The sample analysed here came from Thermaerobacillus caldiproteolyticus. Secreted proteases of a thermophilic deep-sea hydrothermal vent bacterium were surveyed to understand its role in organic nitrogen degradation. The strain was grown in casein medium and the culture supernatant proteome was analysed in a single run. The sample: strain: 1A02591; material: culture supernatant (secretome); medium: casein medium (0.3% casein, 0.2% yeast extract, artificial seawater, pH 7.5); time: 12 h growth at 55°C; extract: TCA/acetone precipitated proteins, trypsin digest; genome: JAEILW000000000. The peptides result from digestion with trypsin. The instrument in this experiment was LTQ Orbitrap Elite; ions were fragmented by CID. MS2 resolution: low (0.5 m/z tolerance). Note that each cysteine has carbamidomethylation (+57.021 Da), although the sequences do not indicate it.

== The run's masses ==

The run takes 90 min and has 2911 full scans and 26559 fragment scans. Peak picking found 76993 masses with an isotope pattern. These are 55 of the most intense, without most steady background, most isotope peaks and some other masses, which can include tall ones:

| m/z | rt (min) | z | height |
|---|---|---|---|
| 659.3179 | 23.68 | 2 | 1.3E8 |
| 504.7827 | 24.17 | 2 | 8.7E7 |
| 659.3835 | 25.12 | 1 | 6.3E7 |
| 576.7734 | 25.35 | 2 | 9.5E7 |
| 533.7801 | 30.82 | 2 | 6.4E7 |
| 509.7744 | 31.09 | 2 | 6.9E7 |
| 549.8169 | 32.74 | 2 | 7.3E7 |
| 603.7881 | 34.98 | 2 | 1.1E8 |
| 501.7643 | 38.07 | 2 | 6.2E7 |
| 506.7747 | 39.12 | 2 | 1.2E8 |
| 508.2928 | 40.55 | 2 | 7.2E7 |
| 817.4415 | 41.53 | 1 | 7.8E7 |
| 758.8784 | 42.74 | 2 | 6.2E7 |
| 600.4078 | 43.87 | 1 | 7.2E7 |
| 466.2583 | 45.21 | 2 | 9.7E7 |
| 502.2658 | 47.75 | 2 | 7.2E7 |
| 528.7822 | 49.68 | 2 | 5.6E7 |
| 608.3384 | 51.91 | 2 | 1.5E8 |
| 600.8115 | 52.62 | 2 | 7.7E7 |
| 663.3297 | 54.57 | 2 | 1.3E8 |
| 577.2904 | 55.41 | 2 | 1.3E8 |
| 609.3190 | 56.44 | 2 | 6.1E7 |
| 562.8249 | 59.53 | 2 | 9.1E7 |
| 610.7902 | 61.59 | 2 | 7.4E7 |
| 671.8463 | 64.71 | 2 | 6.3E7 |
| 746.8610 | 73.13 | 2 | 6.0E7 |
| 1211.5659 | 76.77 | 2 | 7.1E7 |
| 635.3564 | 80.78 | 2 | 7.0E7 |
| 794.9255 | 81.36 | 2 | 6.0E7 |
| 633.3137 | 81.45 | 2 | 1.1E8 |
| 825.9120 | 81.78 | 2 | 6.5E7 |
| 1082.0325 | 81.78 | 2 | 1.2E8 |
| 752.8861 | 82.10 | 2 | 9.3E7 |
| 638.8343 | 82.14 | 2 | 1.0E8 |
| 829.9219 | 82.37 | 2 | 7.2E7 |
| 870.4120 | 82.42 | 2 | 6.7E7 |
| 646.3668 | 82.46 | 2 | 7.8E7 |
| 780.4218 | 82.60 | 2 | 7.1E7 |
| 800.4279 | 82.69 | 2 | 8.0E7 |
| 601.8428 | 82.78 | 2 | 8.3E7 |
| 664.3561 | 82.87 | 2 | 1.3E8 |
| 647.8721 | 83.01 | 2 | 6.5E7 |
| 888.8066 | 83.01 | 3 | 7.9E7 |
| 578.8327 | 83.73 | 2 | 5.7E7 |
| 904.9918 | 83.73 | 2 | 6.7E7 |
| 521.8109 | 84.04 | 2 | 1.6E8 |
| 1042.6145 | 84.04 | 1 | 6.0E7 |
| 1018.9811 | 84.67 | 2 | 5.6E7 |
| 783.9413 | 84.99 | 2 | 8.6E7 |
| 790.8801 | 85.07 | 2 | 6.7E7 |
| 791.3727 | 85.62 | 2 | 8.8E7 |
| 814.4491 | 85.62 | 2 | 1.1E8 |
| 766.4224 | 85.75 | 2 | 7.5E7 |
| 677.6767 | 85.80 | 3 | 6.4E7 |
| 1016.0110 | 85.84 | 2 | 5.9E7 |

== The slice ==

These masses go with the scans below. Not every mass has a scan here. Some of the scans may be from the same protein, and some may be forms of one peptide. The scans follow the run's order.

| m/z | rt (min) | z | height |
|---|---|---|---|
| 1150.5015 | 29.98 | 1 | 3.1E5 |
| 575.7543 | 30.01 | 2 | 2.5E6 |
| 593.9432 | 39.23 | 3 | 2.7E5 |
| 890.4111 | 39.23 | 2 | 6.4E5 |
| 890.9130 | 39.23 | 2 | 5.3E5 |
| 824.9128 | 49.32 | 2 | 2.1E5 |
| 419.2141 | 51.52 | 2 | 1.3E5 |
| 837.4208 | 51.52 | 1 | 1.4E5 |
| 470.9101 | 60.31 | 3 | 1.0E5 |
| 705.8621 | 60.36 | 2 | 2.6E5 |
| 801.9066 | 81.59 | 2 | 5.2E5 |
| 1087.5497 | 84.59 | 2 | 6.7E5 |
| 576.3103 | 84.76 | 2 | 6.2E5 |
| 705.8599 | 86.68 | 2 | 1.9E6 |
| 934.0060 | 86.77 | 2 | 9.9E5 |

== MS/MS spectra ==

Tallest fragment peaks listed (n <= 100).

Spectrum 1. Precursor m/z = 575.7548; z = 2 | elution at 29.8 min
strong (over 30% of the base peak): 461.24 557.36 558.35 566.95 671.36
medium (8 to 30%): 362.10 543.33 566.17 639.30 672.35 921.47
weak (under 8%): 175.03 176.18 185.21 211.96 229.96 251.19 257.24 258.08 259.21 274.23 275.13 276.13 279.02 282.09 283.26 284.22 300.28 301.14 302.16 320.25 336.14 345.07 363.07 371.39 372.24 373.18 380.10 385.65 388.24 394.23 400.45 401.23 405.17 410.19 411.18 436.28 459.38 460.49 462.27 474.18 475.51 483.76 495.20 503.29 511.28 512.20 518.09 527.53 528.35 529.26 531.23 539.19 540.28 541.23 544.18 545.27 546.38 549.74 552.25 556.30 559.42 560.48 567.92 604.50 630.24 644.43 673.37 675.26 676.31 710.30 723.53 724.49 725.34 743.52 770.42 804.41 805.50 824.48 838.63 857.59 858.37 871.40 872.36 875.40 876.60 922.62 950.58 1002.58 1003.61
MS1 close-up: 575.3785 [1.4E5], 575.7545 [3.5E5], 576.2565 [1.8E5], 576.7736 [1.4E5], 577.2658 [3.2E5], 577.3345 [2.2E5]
Putative IDs:
1. DNPNASFEEK, confident, 98%
Annotated peaks: {"229.96": "b2", "461.24": "y8(2+)", "495.20": "b5-17", "512.20": "b5", "552.25": "y4", "566.95": "parent-18(2+)", "639.30": "y5", "710.30": "y6", "858.37": "b8-17", "875.40": "b8", "876.60": "b8+i", "921.47": "y8", "922.62": "y8+i"}

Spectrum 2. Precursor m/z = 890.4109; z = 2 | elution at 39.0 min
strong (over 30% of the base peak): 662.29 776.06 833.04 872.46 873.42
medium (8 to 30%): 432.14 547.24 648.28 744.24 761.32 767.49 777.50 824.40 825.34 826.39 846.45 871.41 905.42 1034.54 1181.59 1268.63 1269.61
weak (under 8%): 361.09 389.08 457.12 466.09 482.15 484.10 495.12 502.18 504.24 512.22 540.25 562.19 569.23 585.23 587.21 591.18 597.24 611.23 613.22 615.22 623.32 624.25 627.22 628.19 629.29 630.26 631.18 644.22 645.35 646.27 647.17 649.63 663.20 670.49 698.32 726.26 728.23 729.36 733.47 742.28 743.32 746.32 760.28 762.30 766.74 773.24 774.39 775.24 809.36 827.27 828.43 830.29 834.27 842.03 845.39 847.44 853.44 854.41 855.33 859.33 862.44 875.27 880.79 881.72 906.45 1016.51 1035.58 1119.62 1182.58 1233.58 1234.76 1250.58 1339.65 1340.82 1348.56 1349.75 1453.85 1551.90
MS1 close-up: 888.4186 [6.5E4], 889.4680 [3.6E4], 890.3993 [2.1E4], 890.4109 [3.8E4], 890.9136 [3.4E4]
Against scan 1, the neutral mass is about 629.31 Da heavier. Recurring here: that scan's b5 and b8. Moved by the same mass, divided by the ion's charge: that scan's y4 to 1181.59 (y10 here), y5 to 1268.63 (y11 here), y6 to 1339.65 (y12 here), y8(2+) to 776.06 (y14(2+) here).
Putative IDs:
1. DNPNASFEEKTDAVSR, confident, 99%
Annotated peaks: {"361.09": "y3", "432.14": "y4", "484.10": "a5", "495.12": "b5-17", "512.22": "b5", "547.24": "y5", "648.28": "y6", "728.23": "b7-18", "746.32": "b7", "776.06": "y14(2+)", "833.04": "y15(2+)", "875.27": "b8", "905.42": "y8", "906.45": "y8+i", "1016.51": "y9-18", "1034.54": "y9", "1035.58": "y9+i", "1181.59": "y10", "1182.58": "y10+i", "1233.58": "b11", "1234.76": "b11+i", "1250.58": "y11-18", "1268.63": "y11", "1269.61": "y11+i", "1339.65": "y12", "1340.82": "y12+i", "1348.56": "b12", "1349.75": "b12+i"}

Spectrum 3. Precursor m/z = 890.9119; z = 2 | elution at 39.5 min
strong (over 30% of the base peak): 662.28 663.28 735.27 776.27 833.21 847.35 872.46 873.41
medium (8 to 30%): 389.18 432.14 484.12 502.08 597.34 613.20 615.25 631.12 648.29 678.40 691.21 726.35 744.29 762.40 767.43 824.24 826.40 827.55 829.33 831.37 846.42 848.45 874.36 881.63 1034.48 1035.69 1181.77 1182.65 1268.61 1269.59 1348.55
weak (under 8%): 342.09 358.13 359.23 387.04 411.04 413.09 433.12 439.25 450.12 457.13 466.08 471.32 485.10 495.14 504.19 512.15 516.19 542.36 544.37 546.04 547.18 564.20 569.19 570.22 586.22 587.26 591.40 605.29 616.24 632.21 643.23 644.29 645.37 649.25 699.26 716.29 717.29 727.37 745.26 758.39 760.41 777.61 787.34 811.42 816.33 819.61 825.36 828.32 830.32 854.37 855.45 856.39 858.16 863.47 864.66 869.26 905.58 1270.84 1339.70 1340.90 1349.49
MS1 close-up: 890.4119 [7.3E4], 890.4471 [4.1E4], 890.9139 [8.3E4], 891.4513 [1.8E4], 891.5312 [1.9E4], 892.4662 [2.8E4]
Putative IDs:
1. DNPNASFEEKTDAVSR picked at isotope +1, confident, 99%
Annotated peaks: {"413.09": "a4", "432.14": "y4", "433.12": "y4+i", "484.12": "a5", "495.14": "b5-17", "512.15": "b5", "547.18": "y5", "648.29": "y6", "758.39": "y7-18", "776.27": "y7", "833.21": "y15(2+)", "881.63": "parent-18(2+)", "1034.48": "y9", "1181.77": "y10", "1182.65": "y10+i", "1268.61": "y11", "1269.59": "y11+i", "1339.70": "y12", "1348.55": "b12", "1349.49": "b12+i"}

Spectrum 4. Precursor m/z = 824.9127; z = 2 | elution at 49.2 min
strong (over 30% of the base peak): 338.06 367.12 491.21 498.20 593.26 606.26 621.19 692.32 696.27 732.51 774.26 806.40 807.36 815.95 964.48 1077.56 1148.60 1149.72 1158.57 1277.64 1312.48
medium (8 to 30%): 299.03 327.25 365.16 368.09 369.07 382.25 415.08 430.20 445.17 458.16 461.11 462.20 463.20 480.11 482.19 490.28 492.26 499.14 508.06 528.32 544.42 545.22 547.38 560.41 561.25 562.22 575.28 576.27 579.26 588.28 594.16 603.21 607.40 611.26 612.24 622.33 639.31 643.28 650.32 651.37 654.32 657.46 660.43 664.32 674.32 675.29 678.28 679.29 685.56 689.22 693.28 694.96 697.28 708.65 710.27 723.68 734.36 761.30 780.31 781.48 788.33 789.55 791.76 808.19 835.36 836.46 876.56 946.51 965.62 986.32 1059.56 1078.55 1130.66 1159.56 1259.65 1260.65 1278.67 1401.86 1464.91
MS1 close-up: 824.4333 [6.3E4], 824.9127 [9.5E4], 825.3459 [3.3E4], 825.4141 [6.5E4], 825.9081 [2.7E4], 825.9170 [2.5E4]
Putative IDs: no peptide assigned

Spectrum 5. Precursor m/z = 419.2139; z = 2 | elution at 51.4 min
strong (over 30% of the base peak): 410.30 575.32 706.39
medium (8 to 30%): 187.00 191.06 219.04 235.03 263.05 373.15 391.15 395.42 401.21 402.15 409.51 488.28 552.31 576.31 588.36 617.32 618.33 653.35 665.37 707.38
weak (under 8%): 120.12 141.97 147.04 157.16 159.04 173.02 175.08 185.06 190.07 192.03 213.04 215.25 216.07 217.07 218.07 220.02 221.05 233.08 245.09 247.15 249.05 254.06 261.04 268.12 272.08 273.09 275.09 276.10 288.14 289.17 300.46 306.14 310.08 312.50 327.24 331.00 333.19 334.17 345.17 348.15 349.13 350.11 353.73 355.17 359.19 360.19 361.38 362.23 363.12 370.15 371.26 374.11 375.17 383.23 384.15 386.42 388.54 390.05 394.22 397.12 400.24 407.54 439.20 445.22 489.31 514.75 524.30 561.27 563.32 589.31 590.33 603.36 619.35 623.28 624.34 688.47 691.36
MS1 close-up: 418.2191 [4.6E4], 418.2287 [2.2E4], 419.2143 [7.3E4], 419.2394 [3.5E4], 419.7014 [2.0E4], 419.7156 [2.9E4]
Putative IDs:
1. MMSLVEK, fairly confident, 85%
2. another sequence or form, doubtful, 15%
Annotated peaks: {"147.04": "y1", "235.03": "a2", "245.09": "b2-18", "263.05": "b2", "350.11": "b3", "375.17": "y3", "410.30": "parent-18(2+)", "445.22": "b4-18", "488.28": "y4", "489.31": "y4+i", "575.32": "y5", "576.31": "y5+i", "691.36": "b6", "706.39": "y6", "707.38": "y6+i"}

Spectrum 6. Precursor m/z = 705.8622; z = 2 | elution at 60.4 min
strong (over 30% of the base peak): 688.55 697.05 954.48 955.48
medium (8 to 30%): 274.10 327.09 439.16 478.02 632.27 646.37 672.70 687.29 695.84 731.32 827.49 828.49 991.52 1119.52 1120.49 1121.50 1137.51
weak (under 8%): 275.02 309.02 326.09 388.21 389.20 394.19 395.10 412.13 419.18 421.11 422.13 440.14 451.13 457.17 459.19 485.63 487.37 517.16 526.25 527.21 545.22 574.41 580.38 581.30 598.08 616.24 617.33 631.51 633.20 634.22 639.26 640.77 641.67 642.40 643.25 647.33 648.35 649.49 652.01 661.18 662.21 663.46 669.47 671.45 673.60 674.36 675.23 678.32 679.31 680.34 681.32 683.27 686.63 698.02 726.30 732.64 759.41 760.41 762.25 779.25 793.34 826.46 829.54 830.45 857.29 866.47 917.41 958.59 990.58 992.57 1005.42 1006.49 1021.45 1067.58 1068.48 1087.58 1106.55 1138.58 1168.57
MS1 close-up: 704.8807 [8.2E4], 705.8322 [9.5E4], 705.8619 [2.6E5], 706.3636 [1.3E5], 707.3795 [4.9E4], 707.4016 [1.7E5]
Putative IDs:
1. QNTLPMSLHDVR, confident, 99%
Annotated peaks: {"274.10": "y2", "326.09": "b3-18", "327.09": "b3-17", "389.20": "y3", "439.16": "b4-18", "457.17": "b4", "478.02": "y8(2+)", "639.26": "y5", "697.05": "parent-18(2+)", "726.30": "y6", "954.48": "y8", "955.48": "y8+i", "1005.42": "b9-17", "1067.58": "y9", "1068.48": "y9+i", "1119.52": "b10-18", "1120.49": "b10-17", "1121.50": "b10-17+i", "1137.51": "b10", "1138.58": "b10+i", "1168.57": "y10"}

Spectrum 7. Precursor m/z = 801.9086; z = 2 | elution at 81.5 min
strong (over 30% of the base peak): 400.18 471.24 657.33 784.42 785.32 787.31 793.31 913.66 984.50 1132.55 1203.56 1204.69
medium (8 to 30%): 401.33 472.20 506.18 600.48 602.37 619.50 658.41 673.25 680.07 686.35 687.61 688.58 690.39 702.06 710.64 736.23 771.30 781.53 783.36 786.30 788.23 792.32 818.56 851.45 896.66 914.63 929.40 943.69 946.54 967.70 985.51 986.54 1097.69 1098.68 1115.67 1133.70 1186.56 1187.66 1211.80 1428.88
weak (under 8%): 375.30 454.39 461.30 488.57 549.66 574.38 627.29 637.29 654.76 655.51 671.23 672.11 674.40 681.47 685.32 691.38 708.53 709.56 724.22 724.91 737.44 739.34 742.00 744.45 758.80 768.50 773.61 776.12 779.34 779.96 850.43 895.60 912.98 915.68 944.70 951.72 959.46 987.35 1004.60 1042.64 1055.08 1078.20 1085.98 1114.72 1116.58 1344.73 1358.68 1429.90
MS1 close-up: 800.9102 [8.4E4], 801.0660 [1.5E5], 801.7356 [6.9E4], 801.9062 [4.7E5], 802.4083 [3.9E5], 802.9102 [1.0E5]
Putative IDs:
1. MLFNLAQQGEAPQR, confident, 99%
Annotated peaks: {"400.18": "y3", "401.33": "y3+i", "471.24": "y4", "472.20": "y4+i", "506.18": "b4", "600.48": "y5", "602.37": "b5-17", "619.50": "b5", "657.33": "y6", "658.41": "y6+i", "673.25": "b6-17", "674.40": "b6-17+i", "680.07": "y12(2+)", "690.39": "b6", "691.38": "b6+i", "785.32": "y7", "786.30": "y7+i", "793.31": "parent-18(2+)", "818.56": "b7", "913.66": "y8", "914.63": "y8+i", "929.40": "b8-17", "946.54": "b8", "984.50": "y9", "1097.69": "y10", "1115.67": "b10-17", "1116.58": "b10-17+i", "1132.55": "b10", "1133.70": "b10+i", "1186.56": "b11-17", "1187.66": "b11-17+i", "1203.56": "b11", "1204.69": "b11+i", "1211.80": "y11", "1358.68": "y12", "1428.88": "b13", "1429.90": "b13+i"}

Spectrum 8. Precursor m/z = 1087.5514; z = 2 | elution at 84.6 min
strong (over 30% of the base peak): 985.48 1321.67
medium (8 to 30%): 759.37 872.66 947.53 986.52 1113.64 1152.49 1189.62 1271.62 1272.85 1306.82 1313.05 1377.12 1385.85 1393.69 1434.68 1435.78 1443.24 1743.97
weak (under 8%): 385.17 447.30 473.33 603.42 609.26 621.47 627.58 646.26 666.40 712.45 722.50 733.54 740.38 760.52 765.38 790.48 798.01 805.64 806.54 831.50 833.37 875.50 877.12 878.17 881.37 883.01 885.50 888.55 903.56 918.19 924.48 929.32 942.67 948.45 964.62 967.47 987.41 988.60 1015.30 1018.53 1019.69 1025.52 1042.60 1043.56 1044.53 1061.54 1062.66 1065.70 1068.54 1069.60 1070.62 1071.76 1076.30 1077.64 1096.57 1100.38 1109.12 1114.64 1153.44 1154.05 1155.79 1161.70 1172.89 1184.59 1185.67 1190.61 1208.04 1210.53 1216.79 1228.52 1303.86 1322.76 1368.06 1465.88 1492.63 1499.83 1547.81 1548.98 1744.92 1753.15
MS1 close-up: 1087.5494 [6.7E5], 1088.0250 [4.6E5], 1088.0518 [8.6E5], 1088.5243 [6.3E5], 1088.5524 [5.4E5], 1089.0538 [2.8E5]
Putative IDs:
1. EMGIPVIYSAQPGGQTLEQR, confident, 99%
Annotated peaks: {"609.26": "b6-18", "740.38": "b7", "831.50": "y7", "872.66": "y16(2+)", "875.50": "a8", "888.55": "y8", "903.56": "b8", "985.48": "y9", "986.52": "y9+i", "1043.56": "b10-18", "1044.53": "b10-18+i", "1061.54": "b10", "1062.66": "b10+i", "1096.57": "y10-17", "1113.64": "y10", "1114.64": "y10+i", "1184.59": "y11", "1185.67": "y11+i", "1189.62": "b11", "1190.61": "b11+i", "1271.62": "y12", "1434.68": "y13", "1435.78": "y13+i", "1547.81": "y14", "1548.98": "y14+i", "1743.97": "y16", "1744.92": "y16+i"}

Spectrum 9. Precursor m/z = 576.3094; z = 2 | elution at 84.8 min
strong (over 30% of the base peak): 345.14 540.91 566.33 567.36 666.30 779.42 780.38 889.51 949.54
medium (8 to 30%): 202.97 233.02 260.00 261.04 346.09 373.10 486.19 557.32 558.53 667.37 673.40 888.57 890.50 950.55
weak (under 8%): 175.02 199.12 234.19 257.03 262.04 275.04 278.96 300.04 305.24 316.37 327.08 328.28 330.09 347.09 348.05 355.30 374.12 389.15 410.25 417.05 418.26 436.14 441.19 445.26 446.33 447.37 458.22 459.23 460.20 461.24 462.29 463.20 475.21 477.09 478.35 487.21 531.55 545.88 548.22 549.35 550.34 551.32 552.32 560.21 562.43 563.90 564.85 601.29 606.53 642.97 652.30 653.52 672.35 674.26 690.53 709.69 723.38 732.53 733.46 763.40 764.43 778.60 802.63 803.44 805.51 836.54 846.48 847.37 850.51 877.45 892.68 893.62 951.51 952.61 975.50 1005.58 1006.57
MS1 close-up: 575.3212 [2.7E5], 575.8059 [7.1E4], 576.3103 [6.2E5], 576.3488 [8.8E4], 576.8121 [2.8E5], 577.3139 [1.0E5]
Putative IDs:
1. AMGIIDYLQK, confident, 99%
Annotated peaks: {"175.02": "a2", "202.97": "b2", "260.00": "b3", "275.04": "y2", "345.14": "a4", "373.10": "b4", "374.12": "b4+i", "486.19": "b5", "487.21": "b5+i", "540.91": "y9(2+)", "551.32": "y4", "552.32": "y4+i", "567.36": "parent-18(2+)", "601.29": "b6", "666.30": "y5", "667.37": "y5+i", "779.42": "y6", "780.38": "y6+i", "877.45": "b8", "949.54": "y8", "950.55": "y8+i"}

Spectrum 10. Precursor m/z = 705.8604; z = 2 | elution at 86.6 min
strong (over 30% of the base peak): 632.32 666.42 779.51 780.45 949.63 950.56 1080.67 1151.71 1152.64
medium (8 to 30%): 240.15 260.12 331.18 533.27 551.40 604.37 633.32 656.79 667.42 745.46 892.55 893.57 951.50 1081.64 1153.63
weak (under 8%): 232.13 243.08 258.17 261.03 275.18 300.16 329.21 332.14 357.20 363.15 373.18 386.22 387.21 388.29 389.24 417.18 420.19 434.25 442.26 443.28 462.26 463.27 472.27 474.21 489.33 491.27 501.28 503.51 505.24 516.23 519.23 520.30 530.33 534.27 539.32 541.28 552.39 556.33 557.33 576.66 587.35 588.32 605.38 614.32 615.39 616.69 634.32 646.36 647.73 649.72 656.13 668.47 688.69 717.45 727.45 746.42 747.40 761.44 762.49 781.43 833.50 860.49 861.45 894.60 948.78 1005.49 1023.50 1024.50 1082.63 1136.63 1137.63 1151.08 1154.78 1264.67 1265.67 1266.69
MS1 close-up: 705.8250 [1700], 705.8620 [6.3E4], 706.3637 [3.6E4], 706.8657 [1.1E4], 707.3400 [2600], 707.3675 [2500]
Against scan 9, this peptide measures about 259.10 Da heavier. Recurring here: scan 9's y2, y4, y5, y6 and y8. Moved by the same mass: scan 9's b2 to 462.26 (b4 here), b3 to 519.23 (b5 here), b4 to 632.32 (b6 here), b5 to 745.46 (b7 here), b6 to 860.49 (b8 here).
Putative IDs:
1. VCAMGIIDYLQK, confident, 99%
Annotated peaks: {"232.13": "a2", "258.17": "y2-17", "260.12": "b2", "275.18": "y2", "331.18": "b3", "388.29": "y3", "389.24": "y3+i", "434.25": "a4", "462.26": "b4", "463.27": "b4+i", "491.27": "a5", "501.28": "b5-18", "519.23": "b5", "533.27": "y4-18", "551.40": "y4", "552.39": "y4+i", "604.37": "a6", "614.32": "b6-18", "632.32": "b6", "633.32": "b6+i", "656.79": "y11(2+)", "666.42": "y5", "667.42": "y5+i", "717.45": "a7", "745.46": "b7", "746.42": "b7+i", "779.51": "y6", "780.45": "y6+i", "860.49": "b8", "861.45": "b8+i", "892.55": "y7", "893.57": "y7+i", "949.63": "y8", "950.56": "y8+i", "1023.50": "b9", "1024.50": "b9+i", "1080.67": "y9", "1081.64": "y9+i", "1136.63": "b10", "1137.63": "b10+i", "1151.71": "y10", "1152.64": "y10+i", "1264.67": "b11", "1265.67": "b11+i"}

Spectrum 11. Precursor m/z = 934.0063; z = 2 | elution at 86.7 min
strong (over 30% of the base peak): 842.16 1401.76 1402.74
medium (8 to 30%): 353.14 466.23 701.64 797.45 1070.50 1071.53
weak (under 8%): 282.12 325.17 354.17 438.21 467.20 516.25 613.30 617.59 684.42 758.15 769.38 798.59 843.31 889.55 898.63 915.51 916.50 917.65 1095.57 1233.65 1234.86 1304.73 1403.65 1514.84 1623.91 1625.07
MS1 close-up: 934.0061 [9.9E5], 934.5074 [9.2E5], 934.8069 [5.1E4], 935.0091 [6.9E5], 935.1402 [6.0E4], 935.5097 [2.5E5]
Putative IDs:
1. AIPAIPAYPMPVSSDLPK, confident, 99%
Annotated peaks: {"282.12": "b3", "325.17": "a4", "353.14": "b4", "354.17": "b4+i", "438.21": "a5", "466.23": "b5", "467.20": "b5+i", "701.64": "y13(2+)", "758.15": "y14(2+)", "769.38": "a8", "797.45": "b8", "798.59": "b8+i", "842.16": "y16(2+)", "898.63": "y17(2+)", "1070.50": "y10", "1071.53": "y10+i", "1233.65": "y11", "1304.73": "y12", "1401.76": "y13", "1402.74": "y13+i"}

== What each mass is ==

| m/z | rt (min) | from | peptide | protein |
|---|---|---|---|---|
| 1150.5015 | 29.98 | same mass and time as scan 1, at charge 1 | DNPNASFEEK | Glyoxylase-like metal-dependent hydrolase (Beta-lactamase superfamily II) (A0A7V9Z7D7) |
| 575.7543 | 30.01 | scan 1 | DNPNASFEEK | Glyoxylase-like metal-dependent hydrolase (Beta-lactamase superfamily II) (A0A7V9Z7D7) |
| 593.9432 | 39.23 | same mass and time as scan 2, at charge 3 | DNPNASFEEKTDAVSR | Glyoxylase-like metal-dependent hydrolase (Beta-lactamase superfamily II) (A0A7V9Z7D7) |
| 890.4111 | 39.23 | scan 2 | DNPNASFEEKTDAVSR | Glyoxylase-like metal-dependent hydrolase (Beta-lactamase superfamily II) (A0A7V9Z7D7) |
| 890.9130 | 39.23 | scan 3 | DNPNASFEEKTDAVSR picked at isotope +1 | Glyoxylase-like metal-dependent hydrolase (Beta-lactamase superfamily II) (A0A7V9Z7D7) |
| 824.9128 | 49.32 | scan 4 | unknown | - |
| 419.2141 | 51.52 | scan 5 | MMSLVEK | isochorismatase (A0A7V9Z8N9) |
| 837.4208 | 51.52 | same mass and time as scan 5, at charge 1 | MMSLVEK | isochorismatase (A0A7V9Z8N9) |
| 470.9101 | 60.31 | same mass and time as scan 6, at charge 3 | QNTLPMSLHDVR | isochorismatase (A0A7V9Z8N9) |
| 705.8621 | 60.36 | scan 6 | QNTLPMSLHDVR | isochorismatase (A0A7V9Z8N9) |
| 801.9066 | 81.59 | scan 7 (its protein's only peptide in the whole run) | MLFNLAQQGEAPQR | AAT family amino acid transporter (A0A7V9Z5N7) (rests on one peptide) |
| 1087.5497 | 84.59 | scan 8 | EMGIPVIYSAQPGGQTLEQR | isochorismatase (A0A7V9Z8N9) |
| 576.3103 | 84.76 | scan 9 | AMGIIDYLQK | Glyoxylase-like metal-dependent hydrolase (Beta-lactamase superfamily II) (A0A7V9Z7D7) |
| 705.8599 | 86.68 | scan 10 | VCAMGIIDYLQK | Glyoxylase-like metal-dependent hydrolase (Beta-lactamase superfamily II) (A0A7V9Z7D7) |
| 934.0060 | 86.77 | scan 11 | AIPAIPAYPMPVSSDLPK | isochorismatase (A0A7V9Z8N9) |

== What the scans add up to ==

- Scans 1, 2, 3, 9 and 10: 4 peptides of Glyoxylase-like metal-dependent hydrolase (Beta-lactamase superfamily II) (HNR31_002097, A0A7V9Z7D7, Thermaerobacillus caldiproteolyticus). These scans cover residues 259-274 and 305-316 of its 317 residues.
- Scans 5, 6, 8 and 11: 4 peptides of isochorismatase (HNR31_002824, A0A7V9Z8N9, Thermaerobacillus caldiproteolyticus). These scans cover residues 2-19, 69-88, 219-230 and 260-266 of its 306 residues.